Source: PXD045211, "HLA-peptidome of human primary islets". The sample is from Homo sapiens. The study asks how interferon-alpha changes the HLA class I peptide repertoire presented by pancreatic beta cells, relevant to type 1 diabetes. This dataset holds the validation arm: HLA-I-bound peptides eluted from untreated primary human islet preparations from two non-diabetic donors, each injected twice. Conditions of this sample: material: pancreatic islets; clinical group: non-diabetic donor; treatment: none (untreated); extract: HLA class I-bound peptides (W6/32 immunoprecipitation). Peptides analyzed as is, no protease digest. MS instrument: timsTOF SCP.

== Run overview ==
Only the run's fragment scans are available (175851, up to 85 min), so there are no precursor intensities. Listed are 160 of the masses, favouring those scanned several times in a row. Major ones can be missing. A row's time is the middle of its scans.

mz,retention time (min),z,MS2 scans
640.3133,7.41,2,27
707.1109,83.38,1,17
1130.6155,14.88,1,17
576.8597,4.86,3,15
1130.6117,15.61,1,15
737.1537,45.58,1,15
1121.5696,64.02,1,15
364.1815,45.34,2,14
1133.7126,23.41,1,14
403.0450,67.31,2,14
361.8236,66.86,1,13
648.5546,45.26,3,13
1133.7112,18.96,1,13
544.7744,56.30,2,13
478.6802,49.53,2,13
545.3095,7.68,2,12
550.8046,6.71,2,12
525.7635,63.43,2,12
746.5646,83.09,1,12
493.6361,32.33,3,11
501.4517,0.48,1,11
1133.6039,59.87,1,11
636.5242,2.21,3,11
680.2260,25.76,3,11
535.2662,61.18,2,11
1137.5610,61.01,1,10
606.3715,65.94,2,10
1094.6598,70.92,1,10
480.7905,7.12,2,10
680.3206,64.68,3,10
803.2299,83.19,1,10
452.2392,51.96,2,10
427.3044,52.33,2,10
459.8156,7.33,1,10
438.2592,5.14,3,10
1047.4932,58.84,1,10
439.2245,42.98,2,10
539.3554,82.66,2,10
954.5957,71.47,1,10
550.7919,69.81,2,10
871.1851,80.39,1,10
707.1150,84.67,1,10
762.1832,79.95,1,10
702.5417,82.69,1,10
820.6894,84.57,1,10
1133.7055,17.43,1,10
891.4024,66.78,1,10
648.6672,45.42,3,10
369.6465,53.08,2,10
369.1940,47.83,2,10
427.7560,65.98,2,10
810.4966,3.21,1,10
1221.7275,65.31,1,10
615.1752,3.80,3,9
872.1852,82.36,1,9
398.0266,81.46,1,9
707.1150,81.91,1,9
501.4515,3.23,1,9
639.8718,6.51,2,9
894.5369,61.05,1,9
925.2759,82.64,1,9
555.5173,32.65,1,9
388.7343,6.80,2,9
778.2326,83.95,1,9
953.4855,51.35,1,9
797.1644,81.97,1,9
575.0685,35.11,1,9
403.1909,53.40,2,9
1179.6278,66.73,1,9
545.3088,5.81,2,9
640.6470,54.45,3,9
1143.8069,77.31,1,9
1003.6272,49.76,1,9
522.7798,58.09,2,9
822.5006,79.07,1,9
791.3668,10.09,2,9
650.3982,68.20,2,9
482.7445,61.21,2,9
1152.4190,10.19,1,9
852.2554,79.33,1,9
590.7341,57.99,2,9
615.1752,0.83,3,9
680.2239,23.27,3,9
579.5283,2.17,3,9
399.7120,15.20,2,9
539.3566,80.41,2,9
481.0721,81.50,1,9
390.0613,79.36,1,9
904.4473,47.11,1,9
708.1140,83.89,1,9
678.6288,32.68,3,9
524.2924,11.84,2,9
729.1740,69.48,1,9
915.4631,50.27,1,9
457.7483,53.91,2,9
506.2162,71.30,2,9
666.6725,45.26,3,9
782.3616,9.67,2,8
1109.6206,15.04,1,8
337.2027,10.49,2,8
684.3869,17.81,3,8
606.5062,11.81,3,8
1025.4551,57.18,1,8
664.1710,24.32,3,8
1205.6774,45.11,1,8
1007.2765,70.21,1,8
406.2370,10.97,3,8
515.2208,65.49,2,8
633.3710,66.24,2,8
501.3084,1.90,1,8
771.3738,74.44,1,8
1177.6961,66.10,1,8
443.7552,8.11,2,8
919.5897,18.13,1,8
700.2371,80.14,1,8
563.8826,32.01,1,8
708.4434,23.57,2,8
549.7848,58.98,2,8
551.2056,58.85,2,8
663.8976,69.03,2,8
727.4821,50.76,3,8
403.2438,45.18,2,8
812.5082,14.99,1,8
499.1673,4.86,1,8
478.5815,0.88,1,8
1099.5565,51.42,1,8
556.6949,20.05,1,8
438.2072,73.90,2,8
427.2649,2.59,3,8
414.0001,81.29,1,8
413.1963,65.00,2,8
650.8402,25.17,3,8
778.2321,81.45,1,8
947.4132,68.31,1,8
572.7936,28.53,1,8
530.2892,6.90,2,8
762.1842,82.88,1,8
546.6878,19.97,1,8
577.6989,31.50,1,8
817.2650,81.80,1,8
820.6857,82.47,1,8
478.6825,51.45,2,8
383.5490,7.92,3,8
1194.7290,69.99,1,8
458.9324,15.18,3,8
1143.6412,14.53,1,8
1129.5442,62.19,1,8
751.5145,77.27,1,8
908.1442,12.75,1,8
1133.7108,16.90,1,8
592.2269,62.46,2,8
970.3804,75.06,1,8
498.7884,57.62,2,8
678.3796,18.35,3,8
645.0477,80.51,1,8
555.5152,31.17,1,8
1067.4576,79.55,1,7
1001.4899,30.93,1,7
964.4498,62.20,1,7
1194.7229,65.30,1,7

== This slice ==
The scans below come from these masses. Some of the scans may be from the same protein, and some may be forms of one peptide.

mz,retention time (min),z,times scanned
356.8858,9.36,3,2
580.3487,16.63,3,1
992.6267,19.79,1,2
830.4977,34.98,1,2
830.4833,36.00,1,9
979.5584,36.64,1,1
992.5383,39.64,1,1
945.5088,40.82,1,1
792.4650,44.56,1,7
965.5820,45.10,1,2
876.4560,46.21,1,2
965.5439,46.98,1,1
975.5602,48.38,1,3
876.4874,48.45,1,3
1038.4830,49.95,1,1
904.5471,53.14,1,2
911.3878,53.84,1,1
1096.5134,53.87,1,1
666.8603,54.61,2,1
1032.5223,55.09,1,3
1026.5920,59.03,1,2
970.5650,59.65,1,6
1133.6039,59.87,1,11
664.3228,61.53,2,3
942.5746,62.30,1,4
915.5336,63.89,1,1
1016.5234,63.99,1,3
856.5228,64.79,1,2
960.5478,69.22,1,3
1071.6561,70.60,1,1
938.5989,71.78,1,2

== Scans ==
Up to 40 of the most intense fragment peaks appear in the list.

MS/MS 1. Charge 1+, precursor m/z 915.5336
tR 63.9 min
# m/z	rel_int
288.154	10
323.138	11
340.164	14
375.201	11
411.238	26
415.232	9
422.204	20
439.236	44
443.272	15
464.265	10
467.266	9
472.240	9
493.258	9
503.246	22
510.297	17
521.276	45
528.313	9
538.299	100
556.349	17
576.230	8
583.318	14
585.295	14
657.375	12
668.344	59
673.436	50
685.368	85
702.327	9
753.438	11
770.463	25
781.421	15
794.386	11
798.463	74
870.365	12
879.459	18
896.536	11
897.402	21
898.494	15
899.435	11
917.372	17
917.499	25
Top hit: AGNPVVFIV
Chance of being right: 99%
Peak annotations: 673.44 (y6+), 340.16 (b4+), 439.24 (b5+), 538.30 (b6+), 685.37 (b7+), 798.46 (b8+), 770.46 (y7-NH3+), 323.14 (b4-NH3+), 422.20 (b5-NH3+), 521.28 (b6-NH3+), 668.34 (b7-NH3+), 781.42 (b8-NH3+), 411.24 (a5+), 657.38 (a7+), 898.49 (parent-NH3+), 443.27 (int PVVF), 556.35 (int PVVFI)

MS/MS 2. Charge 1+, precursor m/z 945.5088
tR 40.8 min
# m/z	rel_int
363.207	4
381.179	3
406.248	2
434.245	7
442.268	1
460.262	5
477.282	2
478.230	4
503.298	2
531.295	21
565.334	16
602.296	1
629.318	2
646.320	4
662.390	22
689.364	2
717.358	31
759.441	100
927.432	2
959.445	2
Top hit: DAPPPPAAPL
Chance of being right: 99%
Peak annotations: 565.33 (y6+), 662.39 (y7+), 759.44 (y8+), 381.18 (b4+), 478.23 (b5+), 646.32 (b7+), 717.36 (b8+), 689.36 (a8+), 363.21 (int APPP), 434.25 (int PPPAA), 460.26 (int PPPPA), 531.30 (int PPPPAA)

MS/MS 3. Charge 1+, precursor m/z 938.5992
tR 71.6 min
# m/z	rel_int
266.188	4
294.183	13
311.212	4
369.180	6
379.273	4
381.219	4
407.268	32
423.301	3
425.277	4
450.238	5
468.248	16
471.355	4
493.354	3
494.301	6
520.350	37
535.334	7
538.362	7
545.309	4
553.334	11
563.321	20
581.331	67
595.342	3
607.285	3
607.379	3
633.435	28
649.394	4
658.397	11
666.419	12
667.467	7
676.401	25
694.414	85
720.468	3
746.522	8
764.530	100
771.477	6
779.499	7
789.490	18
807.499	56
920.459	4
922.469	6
Top hit: SSPPVILLI
Chance of being right: 99%
Peak annotations: 471.36 (y4+), 764.53 (y7+), 369.18 (b4+), 468.25 (b5+), 581.33 (b6+), 694.41 (b7+), 807.50 (b8+), 450.24 (b5-H2O+), 563.32 (b6-H2O+), 676.40 (b7-H2O+), 789.49 (b8-H2O+), 553.33 (a6+), 666.42 (a7+), 779.50 (a8+), 294.18 (int PPV), 381.22 (int SPPV), 407.27 (int PPVI), 423.30 (int PVIL), 520.35 (int PPVIL), 633.44 (int PPVILL)

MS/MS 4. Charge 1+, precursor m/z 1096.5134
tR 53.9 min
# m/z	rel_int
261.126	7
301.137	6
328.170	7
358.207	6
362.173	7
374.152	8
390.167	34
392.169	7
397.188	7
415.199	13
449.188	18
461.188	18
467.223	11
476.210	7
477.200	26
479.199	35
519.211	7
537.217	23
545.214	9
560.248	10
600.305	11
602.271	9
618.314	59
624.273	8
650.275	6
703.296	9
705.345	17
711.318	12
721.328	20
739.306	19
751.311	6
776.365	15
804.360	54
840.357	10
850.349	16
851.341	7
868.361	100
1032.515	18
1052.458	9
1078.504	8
Top hit: M(ox)PFSPYEPL
Chance of being right: 99%
Peak annotations: 358.21 (y3+), 618.31 (y5+), 705.35 (y6+), 392.17 (b3+), 479.20 (b4+), 739.31 (b6+), 868.36 (b7+), 600.31 (y5-H2O+), 328.17 (b3-CH4SO+), 415.20 (b4-CH4SO+), 461.19 (b4-H2O+), 721.33 (b6-H2O+), 804.36 (b7-CH4SO+), 850.35 (b7-H2O+), 711.32 (a6+), 840.36 (a7+), 1032.52 (parent-CH4SO+), 1078.50 (parent-H2O+), 261.13 (int PY), 390.17 (int PYE), 477.20 (int SPYE), 851.34 (b7-H2O+ isotope)

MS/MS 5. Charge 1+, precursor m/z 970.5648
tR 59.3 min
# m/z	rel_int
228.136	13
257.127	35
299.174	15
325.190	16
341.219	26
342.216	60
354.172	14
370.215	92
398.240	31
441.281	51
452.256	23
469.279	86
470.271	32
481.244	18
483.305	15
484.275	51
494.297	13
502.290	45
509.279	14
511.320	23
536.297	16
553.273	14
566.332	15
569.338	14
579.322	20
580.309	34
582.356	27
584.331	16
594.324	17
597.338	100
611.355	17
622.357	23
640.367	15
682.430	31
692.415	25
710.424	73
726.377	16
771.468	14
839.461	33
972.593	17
Top hit: AQGLVQLEI
Chance of being right: 99%
Peak annotations: 502.29 (y4+), 771.47 (y7+), 257.13 (b3+), 370.22 (b4+), 469.28 (b5+), 597.34 (b6+), 710.42 (b7+), 839.46 (b8+), 484.28 (y4-H2O+), 584.33 (y5-NH3+), 452.26 (b5-NH3+), 579.32 (b6-H2O+), 580.31 (b6-NH3+), 692.42 (b7-H2O+), 342.22 (a4+), 441.28 (a5+), 569.34 (a6+), 682.43 (a7+), 228.14 (int VQ), 299.17 (int QGL), 341.22 (int LVQ), 398.24 (int QGLV), 470.27 (int VQLE)

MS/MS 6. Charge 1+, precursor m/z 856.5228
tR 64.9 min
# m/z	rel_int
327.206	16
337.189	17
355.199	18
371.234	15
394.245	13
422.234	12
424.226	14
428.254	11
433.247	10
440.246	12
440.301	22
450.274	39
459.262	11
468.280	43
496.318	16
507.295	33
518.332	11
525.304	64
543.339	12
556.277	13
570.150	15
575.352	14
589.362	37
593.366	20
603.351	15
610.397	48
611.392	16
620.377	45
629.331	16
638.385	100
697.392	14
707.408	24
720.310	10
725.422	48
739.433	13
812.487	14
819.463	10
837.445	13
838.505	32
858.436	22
Top hit: GPISLGISL
Chance of being right: 99%
Peak annotations: 589.36 (y6+), 355.20 (b4+), 468.28 (b5+), 525.30 (b6+), 638.39 (b7+), 725.42 (b8+), 371.23 (y4-H2O+), 337.19 (b4-H2O+), 450.27 (b5-H2O+), 507.30 (b6-H2O+), 620.38 (b7-H2O+), 707.41 (b8-H2O+), 327.21 (a4+), 610.40 (a7+), 838.51 (parent-H2O+), 611.39 (a7+ isotope)

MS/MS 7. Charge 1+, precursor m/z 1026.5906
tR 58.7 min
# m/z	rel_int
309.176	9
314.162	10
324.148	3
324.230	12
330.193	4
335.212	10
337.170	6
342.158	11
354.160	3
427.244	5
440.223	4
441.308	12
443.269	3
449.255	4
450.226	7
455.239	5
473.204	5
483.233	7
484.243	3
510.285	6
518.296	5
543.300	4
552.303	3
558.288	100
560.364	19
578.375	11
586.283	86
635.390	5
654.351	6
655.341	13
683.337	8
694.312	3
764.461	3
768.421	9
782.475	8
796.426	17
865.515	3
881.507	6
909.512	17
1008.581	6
Top hit: MLFGHPLLV
Chance of being right: 99%
Peak annotations: 441.31 (y4+), 578.38 (y5+), 635.39 (y6+), 782.48 (y7+), 586.28 (b5+), 683.34 (b6+), 796.43 (b7+), 909.51 (b8+), 558.29 (a5+), 655.34 (a6+), 768.42 (a7+), 881.51 (a8+), 1008.58 (parent-H2O+), 324.23 (int PLL), 342.16 (int FGH), 455.24 (int LFGH)

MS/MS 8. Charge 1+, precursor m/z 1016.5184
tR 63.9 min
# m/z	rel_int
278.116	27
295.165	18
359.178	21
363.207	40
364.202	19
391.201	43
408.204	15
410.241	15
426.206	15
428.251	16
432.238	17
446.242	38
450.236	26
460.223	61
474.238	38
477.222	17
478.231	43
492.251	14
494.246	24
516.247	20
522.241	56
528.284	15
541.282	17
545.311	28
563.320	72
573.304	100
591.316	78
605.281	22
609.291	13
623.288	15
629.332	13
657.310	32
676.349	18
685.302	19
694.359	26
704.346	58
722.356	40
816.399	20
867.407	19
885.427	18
Top hit: TVYGGLMYI
Chance of being right: 90%
Runners-up: FGSVSLMYL 10%
Peak annotations (top candidate): 295.17 (y2+), 426.21 (y3+), 816.40 (y7+), 478.23 (b5+), 591.32 (b6+), 722.36 (b7+), 885.43 (b8+), 460.22 (b5-H2O+), 573.30 (b6-H2O+), 704.35 (b7-H2O+), 867.41 (b8-H2O+), 450.24 (a5+), 563.32 (a6+), 694.36 (a7+), 278.12 (int YGG), 359.18 (int GGLM), 391.20 (int YGGL)

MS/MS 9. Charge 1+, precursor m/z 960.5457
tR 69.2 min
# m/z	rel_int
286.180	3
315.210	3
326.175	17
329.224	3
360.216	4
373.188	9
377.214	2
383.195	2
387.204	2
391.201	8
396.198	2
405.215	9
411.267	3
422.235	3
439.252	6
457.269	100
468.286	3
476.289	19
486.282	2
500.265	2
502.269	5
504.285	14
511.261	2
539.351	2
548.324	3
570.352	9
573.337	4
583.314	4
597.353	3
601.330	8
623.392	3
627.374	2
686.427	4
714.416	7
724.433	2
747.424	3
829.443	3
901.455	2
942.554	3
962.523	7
Top hit: FVSGLPLDI
Chance of being right: 98%
Peak annotations: 360.22 (y3+), 457.27 (y4+), 570.35 (y5+), 627.37 (y6+), 391.20 (b4+), 504.29 (b5+), 601.33 (b6+), 714.42 (b7+), 829.44 (b8+), 439.25 (y4-H2O+), 373.19 (b4-H2O+), 486.28 (b5-H2O+), 583.31 (b6-H2O+), 476.29 (a5+), 573.34 (a6+), 686.43 (a7+), 942.55 (parent-H2O+), 326.18 (int PLD)

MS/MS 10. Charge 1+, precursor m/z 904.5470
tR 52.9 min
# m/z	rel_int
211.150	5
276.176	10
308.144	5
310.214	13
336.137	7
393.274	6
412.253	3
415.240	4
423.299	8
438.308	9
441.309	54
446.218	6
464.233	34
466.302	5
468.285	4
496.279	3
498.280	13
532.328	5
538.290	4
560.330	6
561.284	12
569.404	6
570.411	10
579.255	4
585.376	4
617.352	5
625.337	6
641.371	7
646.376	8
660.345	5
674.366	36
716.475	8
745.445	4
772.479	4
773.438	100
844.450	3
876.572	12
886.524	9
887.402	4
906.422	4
Top hit: MGFKPLVL
Chance of being right: 99%
Peak annotations: 441.31 (y4+), 569.40 (y5+), 716.48 (y6+), 336.14 (b3+), 464.23 (b4+), 561.28 (b5+), 674.37 (b6+), 773.44 (b7+), 423.30 (y4-H2O+), 446.22 (b4-H2O+), 308.14 (a3+), 646.38 (a6+), 745.45 (a7+), 886.52 (parent-H2O+), 276.18 (int FK), 310.21 (int PLV), 438.31 (int KPLV)

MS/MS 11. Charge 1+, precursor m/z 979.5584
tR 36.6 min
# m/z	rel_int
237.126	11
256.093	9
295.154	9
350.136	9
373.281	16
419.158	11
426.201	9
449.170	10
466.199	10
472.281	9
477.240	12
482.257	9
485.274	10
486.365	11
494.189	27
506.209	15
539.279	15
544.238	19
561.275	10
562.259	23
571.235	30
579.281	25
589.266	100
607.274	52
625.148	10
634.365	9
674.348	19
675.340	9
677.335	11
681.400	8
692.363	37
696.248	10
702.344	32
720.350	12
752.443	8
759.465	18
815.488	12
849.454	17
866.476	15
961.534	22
Top hit: GYEGSLIKL
Chance of being right: 99%
Peak annotations: 373.28 (y3+), 486.37 (y4+), 759.47 (y7+), 350.14 (b3+), 494.19 (b5+), 607.27 (b6+), 720.35 (b7+), 589.27 (b6-H2O+), 702.34 (b7-H2O+), 466.20 (a5+), 579.28 (a6+), 692.36 (a7+), 961.53 (parent-H2O+)

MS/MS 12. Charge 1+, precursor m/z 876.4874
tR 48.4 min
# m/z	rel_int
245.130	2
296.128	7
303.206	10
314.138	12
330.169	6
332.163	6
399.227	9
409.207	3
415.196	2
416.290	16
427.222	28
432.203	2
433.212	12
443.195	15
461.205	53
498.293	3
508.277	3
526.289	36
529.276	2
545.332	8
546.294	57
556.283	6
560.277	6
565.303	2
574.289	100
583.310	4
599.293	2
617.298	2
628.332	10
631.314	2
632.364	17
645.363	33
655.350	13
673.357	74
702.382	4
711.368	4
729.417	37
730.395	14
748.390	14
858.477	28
Top hit: FPSEIVGK
Chance of being right: 99%
Peak annotations: 303.21 (y3+), 416.29 (y4+), 545.33 (y5+), 632.36 (y6+), 729.42 (y7+), 245.13 (b2+), 332.16 (b3+), 461.21 (b4+), 574.29 (b5+), 673.36 (b6+), 443.20 (b4-H2O+), 556.28 (b5-H2O+), 655.35 (b6-H2O+), 433.21 (a4+), 546.29 (a5+), 645.36 (a6+), 858.48 (parent-H2O+), 296.13 (int PSE-H2O), 314.14 (int PSE), 330.17 (int SEI), 399.23 (int EIVG), 427.22 (int PSEI), 526.29 (int PSEIV), 583.31 (int PSEIVG)

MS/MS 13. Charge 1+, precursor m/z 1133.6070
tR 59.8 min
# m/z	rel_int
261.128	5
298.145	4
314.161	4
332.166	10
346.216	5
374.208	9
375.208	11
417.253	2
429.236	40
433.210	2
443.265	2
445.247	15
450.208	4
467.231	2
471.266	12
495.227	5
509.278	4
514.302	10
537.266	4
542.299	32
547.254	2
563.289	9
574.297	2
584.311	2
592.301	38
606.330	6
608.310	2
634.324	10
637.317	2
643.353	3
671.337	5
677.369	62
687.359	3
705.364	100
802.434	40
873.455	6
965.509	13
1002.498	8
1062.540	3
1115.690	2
Top hit: APYPLYPAEL
Chance of being right: 85%
Runners-up: APYLPYPAEL 10%
Peak annotations (top candidate): 429.24 (y4+), 592.30 (y5+), 965.51 (y8+), 332.17 (b3+), 542.30 (b5+), 705.36 (b6+), 873.46 (b8+), 1002.50 (b9+), 687.36 (b6-H2O+), 514.30 (a5+), 677.37 (a6+), 261.13 (int PY), 298.15 (int PAE), 374.21 (int YPL), 445.25 (int LYPA), 471.27 (int PYPL), 537.27 (int YPLY), 634.32 (int PYPLY), 671.34 (int PLYPAE)

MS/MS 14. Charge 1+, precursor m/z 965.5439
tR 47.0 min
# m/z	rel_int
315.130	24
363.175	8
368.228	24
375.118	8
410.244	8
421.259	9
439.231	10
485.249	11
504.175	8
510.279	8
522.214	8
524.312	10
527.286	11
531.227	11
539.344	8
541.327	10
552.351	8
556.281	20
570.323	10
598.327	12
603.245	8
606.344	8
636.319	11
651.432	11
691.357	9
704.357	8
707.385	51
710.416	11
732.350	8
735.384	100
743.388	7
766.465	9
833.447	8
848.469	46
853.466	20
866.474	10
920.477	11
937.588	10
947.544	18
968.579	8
Top hit: AQDVLAHLV
Chance of being right: 99%
Peak annotations: 368.23 (y3+), 552.35 (y5+), 651.43 (y6+), 766.47 (y7+), 315.13 (b3+), 527.29 (b5+), 598.33 (b6+), 735.38 (b7+), 848.47 (b8+), 421.26 (y4-H2O+), 510.28 (b5-NH3+), 570.32 (a6+), 707.39 (a7+), 947.54 (parent-H2O+)

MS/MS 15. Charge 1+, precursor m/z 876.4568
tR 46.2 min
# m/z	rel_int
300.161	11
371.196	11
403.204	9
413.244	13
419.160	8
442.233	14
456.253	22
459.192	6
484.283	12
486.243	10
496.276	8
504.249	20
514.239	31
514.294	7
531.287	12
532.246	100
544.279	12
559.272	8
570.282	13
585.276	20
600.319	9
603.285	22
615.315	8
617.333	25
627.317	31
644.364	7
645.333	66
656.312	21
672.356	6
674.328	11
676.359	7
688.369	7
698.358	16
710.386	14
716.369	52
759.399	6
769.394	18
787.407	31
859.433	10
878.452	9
Top hit: TMIGEIAAA
Chance of being right: 99%
Peak annotations: 531.29 (y6+), 644.36 (y7+), 403.20 (b4+), 532.25 (b5+), 645.33 (b6+), 716.37 (b7+), 787.41 (b8+), 456.25 (y5-H2O+), 514.24 (b5-H2O+), 627.32 (b6-H2O+), 698.36 (b7-H2O+), 769.39 (b8-H2O+), 504.25 (a5+), 617.33 (a6+), 688.37 (a7+), 859.43 (parent-NH3+), 300.16 (int IGE), 371.20 (int GEIA), 413.24 (int IGEI)

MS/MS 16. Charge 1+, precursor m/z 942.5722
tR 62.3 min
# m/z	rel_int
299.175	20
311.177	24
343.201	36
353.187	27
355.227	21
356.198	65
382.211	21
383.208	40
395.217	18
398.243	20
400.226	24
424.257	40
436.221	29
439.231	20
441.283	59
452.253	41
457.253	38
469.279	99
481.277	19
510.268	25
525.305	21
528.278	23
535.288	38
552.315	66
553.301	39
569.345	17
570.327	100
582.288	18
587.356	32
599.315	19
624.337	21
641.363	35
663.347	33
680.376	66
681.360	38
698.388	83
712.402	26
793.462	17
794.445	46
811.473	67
Top hit: AVANLTQLI
Chance of being right: 98%
Peak annotations: 356.20 (b4+), 469.28 (b5+), 570.33 (b6+), 698.39 (b7+), 811.47 (b8+), 452.25 (b5-NH3+), 552.32 (b6-H2O+), 553.30 (b6-NH3+), 680.38 (b7-H2O+), 681.36 (b7-NH3+), 793.46 (b8-H2O+), 794.45 (b8-NH3+), 441.28 (a5+), 299.18 (int ANL), 343.20 (int LTQ), 398.24 (int VANL), 400.23 (int ANLT)

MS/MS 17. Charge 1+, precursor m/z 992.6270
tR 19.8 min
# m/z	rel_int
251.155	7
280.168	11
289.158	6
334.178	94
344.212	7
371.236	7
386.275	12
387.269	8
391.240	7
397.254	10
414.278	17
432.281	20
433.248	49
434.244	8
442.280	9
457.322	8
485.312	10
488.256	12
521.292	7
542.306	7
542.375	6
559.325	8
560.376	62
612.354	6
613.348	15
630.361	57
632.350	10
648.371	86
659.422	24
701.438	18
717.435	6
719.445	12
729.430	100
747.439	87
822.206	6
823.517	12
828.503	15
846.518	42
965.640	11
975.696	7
Top hit: GIYVKSVVK
Chance of being right: 99%
Peak annotations: 432.28 (y4+), 560.38 (y5+), 334.18 (b3+), 433.25 (b4+), 648.37 (b6+), 747.44 (b7+), 846.52 (b8+), 414.28 (y4-H2O+), 542.38 (y5-H2O+), 630.36 (b6-H2O+), 729.43 (b7-H2O+), 828.50 (b8-H2O+), 719.45 (a7+), 391.24 (int YVK), 434.24 (b4+ isotope)

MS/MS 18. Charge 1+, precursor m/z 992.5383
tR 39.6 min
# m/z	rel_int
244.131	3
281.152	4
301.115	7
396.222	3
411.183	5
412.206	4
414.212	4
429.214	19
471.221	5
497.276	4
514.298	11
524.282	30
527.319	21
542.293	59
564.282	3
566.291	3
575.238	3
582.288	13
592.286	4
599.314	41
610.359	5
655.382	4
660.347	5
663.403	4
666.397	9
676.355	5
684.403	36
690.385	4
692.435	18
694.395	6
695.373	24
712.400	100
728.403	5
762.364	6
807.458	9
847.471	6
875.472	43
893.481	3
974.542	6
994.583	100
Top hit: GQDKLGIYV
Chance of being right: 99%
Peak annotations: 281.15 (y2+), 692.44 (y6+), 807.46 (y7+), 301.12 (b3+), 429.21 (b4+), 542.29 (b5+), 599.31 (b6+), 712.40 (b7+), 875.47 (b8+), 524.28 (b5-H2O+), 582.29 (b6-NH3+), 694.40 (b7-H2O+), 695.37 (b7-NH3+), 514.30 (a5+), 684.40 (a7+), 847.47 (a8+), 974.54 (parent-H2O+), 244.13 (int DK)

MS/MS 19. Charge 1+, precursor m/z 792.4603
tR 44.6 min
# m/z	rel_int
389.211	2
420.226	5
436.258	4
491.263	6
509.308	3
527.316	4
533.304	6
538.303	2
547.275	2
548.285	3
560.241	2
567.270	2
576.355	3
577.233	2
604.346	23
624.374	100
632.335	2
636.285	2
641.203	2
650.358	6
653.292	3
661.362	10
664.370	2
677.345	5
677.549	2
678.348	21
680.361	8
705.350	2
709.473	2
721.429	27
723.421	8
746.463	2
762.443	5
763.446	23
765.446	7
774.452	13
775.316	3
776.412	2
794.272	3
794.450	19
Top hit: APPPGALGL
Chance of being right: 99%
Peak annotations: 527.32 (y6+), 624.37 (y7+), 721.43 (y8+), 420.23 (b5+), 491.26 (b6+), 604.35 (b7+), 661.36 (b8+), 576.36 (a7+), 774.45 (parent-H2O+), 436.26 (int PPGAL), 533.30 (int PPPGAL)

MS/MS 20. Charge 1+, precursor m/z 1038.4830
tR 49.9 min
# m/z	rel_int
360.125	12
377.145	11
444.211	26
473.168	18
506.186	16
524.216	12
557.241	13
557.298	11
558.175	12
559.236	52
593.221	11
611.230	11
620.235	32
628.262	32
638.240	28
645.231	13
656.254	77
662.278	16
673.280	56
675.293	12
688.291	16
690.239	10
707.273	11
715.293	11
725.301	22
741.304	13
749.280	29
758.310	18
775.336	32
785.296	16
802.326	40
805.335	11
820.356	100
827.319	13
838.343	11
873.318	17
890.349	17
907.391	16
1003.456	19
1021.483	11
Top hit: SLNEDNFSL
Chance of being right: 99%
Peak annotations: 838.34 (y7+), 444.21 (b4+), 559.24 (b5+), 673.28 (b6+), 820.36 (b7+), 907.39 (b8+), 707.27 (y6-NH3+), 656.25 (b6-NH3+), 802.33 (b7-H2O+), 890.35 (b8-NH3+), 1021.48 (parent-NH3+), 377.15 (int DNF), 473.17 (int NEDN), 506.19 (int EDNF)

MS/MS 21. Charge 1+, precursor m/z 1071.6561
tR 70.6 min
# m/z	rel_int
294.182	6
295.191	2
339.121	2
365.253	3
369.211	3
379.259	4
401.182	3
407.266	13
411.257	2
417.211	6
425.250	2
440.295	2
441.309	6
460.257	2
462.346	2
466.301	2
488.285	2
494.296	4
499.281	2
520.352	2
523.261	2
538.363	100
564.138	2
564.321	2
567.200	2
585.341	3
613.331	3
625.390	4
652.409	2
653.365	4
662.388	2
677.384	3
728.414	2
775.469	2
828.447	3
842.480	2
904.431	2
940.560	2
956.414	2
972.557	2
Top hit: VLFSSPPVIL
Chance of being right: 99%
Peak annotations: 441.31 (y4+), 538.36 (y5+), 625.39 (y6+), 972.56 (y9+), 728.41 (b7+), 940.56 (b9+), 613.33 (b6-H2O+), 294.18 (int PPV), 407.27 (int PPVI), 295.19 (int PPV isotope)

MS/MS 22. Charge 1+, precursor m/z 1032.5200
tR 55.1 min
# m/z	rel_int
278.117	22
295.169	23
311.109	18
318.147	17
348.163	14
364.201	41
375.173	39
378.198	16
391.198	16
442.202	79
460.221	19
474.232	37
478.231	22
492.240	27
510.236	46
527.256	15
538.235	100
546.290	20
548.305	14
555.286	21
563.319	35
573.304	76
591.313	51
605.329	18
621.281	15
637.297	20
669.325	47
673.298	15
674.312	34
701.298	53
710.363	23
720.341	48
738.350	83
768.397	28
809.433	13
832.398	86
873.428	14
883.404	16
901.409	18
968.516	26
Relative to scan 8, the neutral mass is about 16.00 Da heavier. Shared peaks include that scan's b5+, b6+ and y2+. Moved by the same mass: scan 8's b7+ to 738.35, b8+ to 901.41, y3+ to 442.20, y7+ to 832.40.
Top hit: TVYGGLM(ox)YI
Chance of being right: 95%
Peak annotations: 295.17 (y2+), 442.20 (y3+), 555.29 (y4+), 669.33 (y6+), 832.40 (y7+), 478.23 (b5+), 591.31 (b6+), 738.35 (b7+), 901.41 (b8+), 378.20 (y3-CH4SO+), 548.31 (y5-CH4SO+), 605.33 (y6-CH4SO+), 768.40 (y7-CH4SO+), 460.22 (b5-H2O+), 573.30 (b6-H2O+), 720.34 (b7-H2O+), 883.40 (b8-H2O+), 563.32 (a6+), 710.36 (a7+), 873.43 (a8+), 968.52 (parent-CH4SO+), 278.12 (int YGG), 311.11 (int M(ox)Y), 318.15 (int GLM(ox)), 375.17 (int GGLM(ox)), 391.20 (int YGGL)

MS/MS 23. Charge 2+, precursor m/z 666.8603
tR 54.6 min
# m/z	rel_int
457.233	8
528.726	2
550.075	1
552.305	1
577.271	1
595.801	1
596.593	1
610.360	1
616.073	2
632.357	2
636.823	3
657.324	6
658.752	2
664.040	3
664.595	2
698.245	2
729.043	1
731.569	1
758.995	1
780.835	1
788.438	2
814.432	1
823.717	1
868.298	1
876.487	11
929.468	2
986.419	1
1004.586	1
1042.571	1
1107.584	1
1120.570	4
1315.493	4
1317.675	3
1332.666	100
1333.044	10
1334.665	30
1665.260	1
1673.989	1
Top hit: LVDEPFLDLGKS
Chance of being right: 90%
Peak annotations: 632.36 (y6+), 876.49 (y8+), 1120.57 (y10+), 457.23 (b4+), 814.43 (b7+), 929.47 (b8+), 1042.57 (b9+)

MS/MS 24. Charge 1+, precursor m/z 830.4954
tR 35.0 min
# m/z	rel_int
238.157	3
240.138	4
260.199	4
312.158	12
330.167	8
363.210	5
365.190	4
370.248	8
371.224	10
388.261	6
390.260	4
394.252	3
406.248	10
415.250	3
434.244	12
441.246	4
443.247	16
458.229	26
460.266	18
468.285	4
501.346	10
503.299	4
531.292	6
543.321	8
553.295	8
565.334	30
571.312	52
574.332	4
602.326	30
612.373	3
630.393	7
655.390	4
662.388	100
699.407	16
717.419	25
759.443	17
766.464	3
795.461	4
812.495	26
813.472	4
Relative to scan 2, the neutral mass is about 115.01 Da lighter. Shared peaks include that scan's y6+, y7+ and y8+. Shifted by that mass: scan 2's b5+ to 363.21 (b4+ here).
Top hit: APPPPAAPL
Chance of being right: 99%
Peak annotations: 371.22 (y4+), 468.29 (y5+), 565.33 (y6+), 662.39 (y7+), 759.44 (y8+), 363.21 (b4+), 460.27 (b5+), 531.29 (b6+), 602.33 (b7+), 699.41 (b8+), 238.16 (a3+), 503.30 (a6+), 574.33 (a7+), 812.50 (parent-H2O+), 813.47 (parent-NH3+), 240.14 (int PAA), 434.24 (int PPPAA)

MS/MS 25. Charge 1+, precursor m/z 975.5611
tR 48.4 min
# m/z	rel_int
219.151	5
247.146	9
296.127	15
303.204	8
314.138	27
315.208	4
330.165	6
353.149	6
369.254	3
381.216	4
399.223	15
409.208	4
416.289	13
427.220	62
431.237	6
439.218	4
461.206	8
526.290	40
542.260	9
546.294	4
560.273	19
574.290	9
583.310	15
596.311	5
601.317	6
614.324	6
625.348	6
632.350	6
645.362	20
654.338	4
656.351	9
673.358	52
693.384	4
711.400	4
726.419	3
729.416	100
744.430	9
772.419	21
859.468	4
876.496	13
Relative to scan 12, the neutral mass is about 99.07 Da heavier. The peaks in common include scan 12's y3+, y4+ and y7+. Shifted by that mass: scan 12's b3+ to 431.24 (b4+ here), b4+ to 560.27 (b5+ here), b5+ to 673.36 (b6+ here), b6+ to 772.42 (b7+ here).
Top hit: VFPSEIVGK
Chance of being right: 99%
Peak annotations: 303.20 (y3+), 416.29 (y4+), 729.42 (y7+), 876.50 (y8+), 247.15 (b2+), 431.24 (b4+), 560.27 (b5+), 673.36 (b6+), 772.42 (b7+), 711.40 (y7-H2O+), 859.47 (y8-NH3+), 542.26 (b5-H2O+), 219.15 (a2+), 645.36 (a6+), 744.43 (a7+), 296.13 (int PSE-H2O), 314.14 (int PSE), 330.17 (int SEI), 399.22 (int EIVG), 427.22 (int PSEI), 461.21 (int FPSE), 526.29 (int PSEIV), 583.31 (int PSEIVG)

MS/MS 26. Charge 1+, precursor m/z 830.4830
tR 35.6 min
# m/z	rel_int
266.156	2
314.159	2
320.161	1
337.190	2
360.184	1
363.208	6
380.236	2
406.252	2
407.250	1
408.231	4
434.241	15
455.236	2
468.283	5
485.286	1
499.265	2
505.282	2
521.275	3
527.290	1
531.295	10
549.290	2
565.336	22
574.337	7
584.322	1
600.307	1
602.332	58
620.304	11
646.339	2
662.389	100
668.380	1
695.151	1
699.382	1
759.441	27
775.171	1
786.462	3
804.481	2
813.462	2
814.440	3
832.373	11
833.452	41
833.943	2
The same precursor as scan 24. The peaks in common include scan 24's b4+, b6+, b7+, y5+, y6+, y7+ and y8+.
Top hit: APPPPAAPL
Chance of being right: 98%
Peak annotations: 468.28 (y5+), 565.34 (y6+), 662.39 (y7+), 759.44 (y8+), 363.21 (b4+), 531.30 (b6+), 602.33 (b7+), 699.38 (b8+), 584.32 (b7-H2O+), 574.34 (a7+), 337.19 (int PPAA), 434.24 (int PPPAA)

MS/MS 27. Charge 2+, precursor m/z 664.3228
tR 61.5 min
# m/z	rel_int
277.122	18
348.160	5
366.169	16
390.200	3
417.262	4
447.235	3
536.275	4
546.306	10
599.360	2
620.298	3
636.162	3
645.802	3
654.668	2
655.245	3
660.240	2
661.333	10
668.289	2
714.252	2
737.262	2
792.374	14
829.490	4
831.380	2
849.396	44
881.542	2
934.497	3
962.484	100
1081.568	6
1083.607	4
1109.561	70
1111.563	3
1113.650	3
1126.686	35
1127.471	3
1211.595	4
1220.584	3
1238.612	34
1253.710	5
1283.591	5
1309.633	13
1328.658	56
Top hit: RLFEDMGLFEA
Chance of being right: 99%
Peak annotations: 366.17 (y3+), 536.28 (y5+), 417.26 (b3+), 546.31 (b4+), 661.33 (b5+), 792.37 (b6+), 849.40 (b7+), 962.48 (b8+), 1109.56 (b9+), 348.16 (y3-H2O+), 831.38 (b7-H2O+), 1220.58 (b10-H2O+), 934.50 (a8+), 1081.57 (a9+), 277.12 (int FE), 390.20 (int LFE)

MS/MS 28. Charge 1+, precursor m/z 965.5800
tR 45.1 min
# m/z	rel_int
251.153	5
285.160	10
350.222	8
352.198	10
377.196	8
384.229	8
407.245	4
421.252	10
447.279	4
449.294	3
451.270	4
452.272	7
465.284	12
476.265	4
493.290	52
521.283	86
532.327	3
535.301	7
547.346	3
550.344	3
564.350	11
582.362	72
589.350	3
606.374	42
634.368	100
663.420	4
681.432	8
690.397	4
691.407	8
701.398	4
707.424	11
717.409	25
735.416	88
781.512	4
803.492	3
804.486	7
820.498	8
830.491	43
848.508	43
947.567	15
Top hit: GQVVHLTLV
Chance of being right: 99%
Peak annotations: 582.36 (y5+), 681.43 (y6+), 285.16 (b3+), 384.23 (b4+), 521.28 (b5+), 634.37 (b6+), 735.42 (b7+), 848.51 (b8+), 564.35 (y5-H2O+), 663.42 (y6-H2O+), 717.41 (b7-H2O+), 830.49 (b8-H2O+), 493.29 (a5+), 606.37 (a6+), 707.42 (a7+), 820.50 (a8+), 947.57 (parent-H2O+), 251.15 (int HL), 350.22 (int VHL), 352.20 (int HLT), 449.29 (int VVHL), 451.27 (int VHLT), 465.28 (int HLTL)

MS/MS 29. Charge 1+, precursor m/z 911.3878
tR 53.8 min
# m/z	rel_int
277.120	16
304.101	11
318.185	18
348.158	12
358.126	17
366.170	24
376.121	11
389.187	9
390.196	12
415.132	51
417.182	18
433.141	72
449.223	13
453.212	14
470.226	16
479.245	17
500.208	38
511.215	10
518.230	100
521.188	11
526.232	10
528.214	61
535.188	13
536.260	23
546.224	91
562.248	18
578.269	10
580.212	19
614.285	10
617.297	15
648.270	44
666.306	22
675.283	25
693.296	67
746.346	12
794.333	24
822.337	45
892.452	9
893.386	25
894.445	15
Against scan 27, this peptide measures about 416.25 Da lighter. Shared peaks include that scan's y3+. Shifted by that mass: scan 27's b6+ to 376.12 (b3+ here), b7+ to 433.14 (b4+ here), b8+ to 546.22 (b5+ here), b9+ to 693.30 (b6+ here).
Top hit: EDMGLFEA
Chance of being right: 95%
Peak annotations: 366.17 (y3+), 479.25 (y4+), 536.26 (y5+), 376.12 (b3+), 433.14 (b4+), 546.22 (b5+), 693.30 (b6+), 822.34 (b7+), 348.16 (y3-H2O+), 415.13 (b4-H2O+), 528.21 (b5-H2O+), 675.28 (b6-H2O+), 518.23 (a5+), 794.33 (a7+), 893.39 (parent-H2O+), 277.12 (int FE), 304.10 (int DMG), 318.19 (int GLF), 417.18 (int DMGL), 449.22 (int MGLF)

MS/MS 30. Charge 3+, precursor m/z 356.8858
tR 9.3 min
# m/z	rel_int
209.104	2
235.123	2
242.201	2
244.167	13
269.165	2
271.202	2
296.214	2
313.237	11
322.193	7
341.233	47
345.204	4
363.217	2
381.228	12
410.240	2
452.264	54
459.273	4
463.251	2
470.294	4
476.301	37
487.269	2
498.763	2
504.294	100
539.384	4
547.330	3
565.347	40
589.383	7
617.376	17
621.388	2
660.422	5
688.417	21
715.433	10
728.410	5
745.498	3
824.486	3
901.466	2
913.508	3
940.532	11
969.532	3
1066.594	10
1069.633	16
Top hit: RLAYIAHPK
Chance of being right: 99%
Peak annotations: 244.17 (y2+), 381.23 (y3+), 452.26 (y4+), 565.35 (y5+), 728.41 (y6+), 341.23 (b3+), 504.29 (b4+), 617.38 (b5+), 688.42 (b6+), 363.22 (y3-H2O+), 487.27 (b4-NH3+), 242.20 (a2+), 313.24 (a3+), 476.30 (a4+), 589.38 (a5+), 660.42 (a6+), 209.10 (int AH), 235.12 (int HP), 322.19 (int IAH)

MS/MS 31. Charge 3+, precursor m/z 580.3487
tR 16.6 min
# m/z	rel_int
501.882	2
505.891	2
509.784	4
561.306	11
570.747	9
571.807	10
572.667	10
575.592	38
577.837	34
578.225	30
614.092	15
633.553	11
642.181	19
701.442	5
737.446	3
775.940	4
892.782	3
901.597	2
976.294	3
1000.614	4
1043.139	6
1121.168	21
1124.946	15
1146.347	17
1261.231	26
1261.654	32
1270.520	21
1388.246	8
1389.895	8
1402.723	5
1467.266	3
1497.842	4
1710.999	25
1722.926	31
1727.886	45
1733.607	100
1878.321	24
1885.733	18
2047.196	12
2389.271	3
Top hit: none found

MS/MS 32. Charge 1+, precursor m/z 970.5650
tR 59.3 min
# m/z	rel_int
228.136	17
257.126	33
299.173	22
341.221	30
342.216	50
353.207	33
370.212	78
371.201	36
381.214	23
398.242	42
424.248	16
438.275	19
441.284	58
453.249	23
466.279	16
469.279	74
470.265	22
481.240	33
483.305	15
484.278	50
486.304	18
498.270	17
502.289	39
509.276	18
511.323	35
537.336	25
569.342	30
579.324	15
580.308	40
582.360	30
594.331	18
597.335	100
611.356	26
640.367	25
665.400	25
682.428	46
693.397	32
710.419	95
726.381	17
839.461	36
The same precursor as scan 5 and at about the same time. The peaks in common include that scan's b3+, b4+, b5+, b6+, b7+, b8+ and y4+.
Top hit: AQGLVQLEI
Chance of being right: 95%
Peak annotations: 502.29 (y4+), 257.13 (b3+), 370.21 (b4+), 469.28 (b5+), 597.34 (b6+), 710.42 (b7+), 839.46 (b8+), 484.28 (y4-H2O+), 579.32 (b6-H2O+), 580.31 (b6-NH3+), 693.40 (b7-NH3+), 342.22 (a4+), 441.28 (a5+), 569.34 (a6+), 682.43 (a7+), 228.14 (int VQ), 299.17 (int QGL), 341.22 (int LVQ), 398.24 (int QGLV), 470.27 (int VQLE)

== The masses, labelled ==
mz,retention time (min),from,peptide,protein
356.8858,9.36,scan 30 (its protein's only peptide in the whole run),RLAYIAHPK,RPL29 (rests on one peptide)
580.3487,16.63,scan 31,unknown,-
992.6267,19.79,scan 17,GIYVKSVVK,AFDN
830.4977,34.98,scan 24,APPPPAAPL,SORT1
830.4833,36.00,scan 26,APPPPAAPL,SORT1
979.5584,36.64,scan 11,GYEGSLIKL,RBPMS (or a close relative)
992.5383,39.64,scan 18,GQDKLGIYV,AFDN
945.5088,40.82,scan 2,DAPPPPAAPL,SORT1
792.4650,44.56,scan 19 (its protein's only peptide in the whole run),APPPGALGL,ZFPM1 (rests on one peptide)
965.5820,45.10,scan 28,GQVVHLTLV,PATJ
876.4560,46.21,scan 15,TMIGEIAAA,BTG1
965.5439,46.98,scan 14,AQDVLAHLV,AFDN
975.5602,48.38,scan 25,VFPSEIVGK,RPS7
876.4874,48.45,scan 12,FPSEIVGK,RPS7
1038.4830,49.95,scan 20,SLNEDNFSL,WDR72
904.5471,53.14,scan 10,MGFKPLVL,XRCC6
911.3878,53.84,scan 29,EDMGLFEA,PDE3A
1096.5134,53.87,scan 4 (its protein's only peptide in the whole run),M(ox)PFSPYEPL,CLU (rests on one peptide)
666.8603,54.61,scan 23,LVDEPFLDLGKS,PATJ
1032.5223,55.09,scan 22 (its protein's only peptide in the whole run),TVYGGLM(ox)YI,KLHL9 (rests on one peptide)
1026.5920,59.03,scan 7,MLFGHPLLV,USP11
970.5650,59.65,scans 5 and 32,AQGLVQLEI,PATJ
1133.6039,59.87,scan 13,APYPLYPAEL,RBPMS
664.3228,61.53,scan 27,RLFEDMGLFEA,PDE3A
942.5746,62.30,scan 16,AVANLTQLI,AP1G2
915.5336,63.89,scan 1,AGNPVVFIV,PATJ
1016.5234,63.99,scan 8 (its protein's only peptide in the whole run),TVYGGLMYI,KLHL9 (rests on one peptide)
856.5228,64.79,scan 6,GPISLGISL,WDR72
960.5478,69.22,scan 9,FVSGLPLDI,RBPMS
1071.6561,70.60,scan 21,VLFSSPPVIL,PRNP
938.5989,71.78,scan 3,SSPPVILLI,PRNP

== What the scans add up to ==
- Scans 1, 5, 23, 28 and 32: 4 peptides of InaD-like protein (PATJ, Q8NI35). These scans cover residues 442-450, 825-836, 1148-1156 and 1603-1611 of its 1801 residues.
- Scans 2, 24 and 26: 2 peptides of Sortilin (SORT1, Q99523). These scans cover residues 38-47 of its 831 residues.
- Scans 3 and 21: 2 peptides of Major prion protein (PRNP, P04156). These scans cover residues 233-244 of its 253 residues.
- Scans 6 and 20: 2 peptides of WD repeat-containing protein 72 (WDR72, Q3MJ13). These scans cover residues 826-841 of its 1102 residues.
- Scans 9, 11 and 13: 3 peptides of RNA-binding protein with multiple splicing (RBPMS, Q93062). These scans cover residues 27-35, 49-57 and 149-158 of its 196 residues. 1 of the peptides could also come from a close relative.
- Scans 12 and 25: 2 peptides of Small ribosomal subunit protein eS7 (RPS7, P62081). These scans cover residues 134-142 of its 194 residues.
- Scans 14, 17 and 18: 3 peptides of Afadin (AFDN, P55196). These scans cover residues 715-723 and 1029-1042 of its 1824 residues.
- Scans 27 and 29: 2 peptides of cGMP-inhibited 3',5'-cyclic phosphodiesterase 3A (PDE3A, Q14432). These scans cover residues 717-727 of its 1141 residues.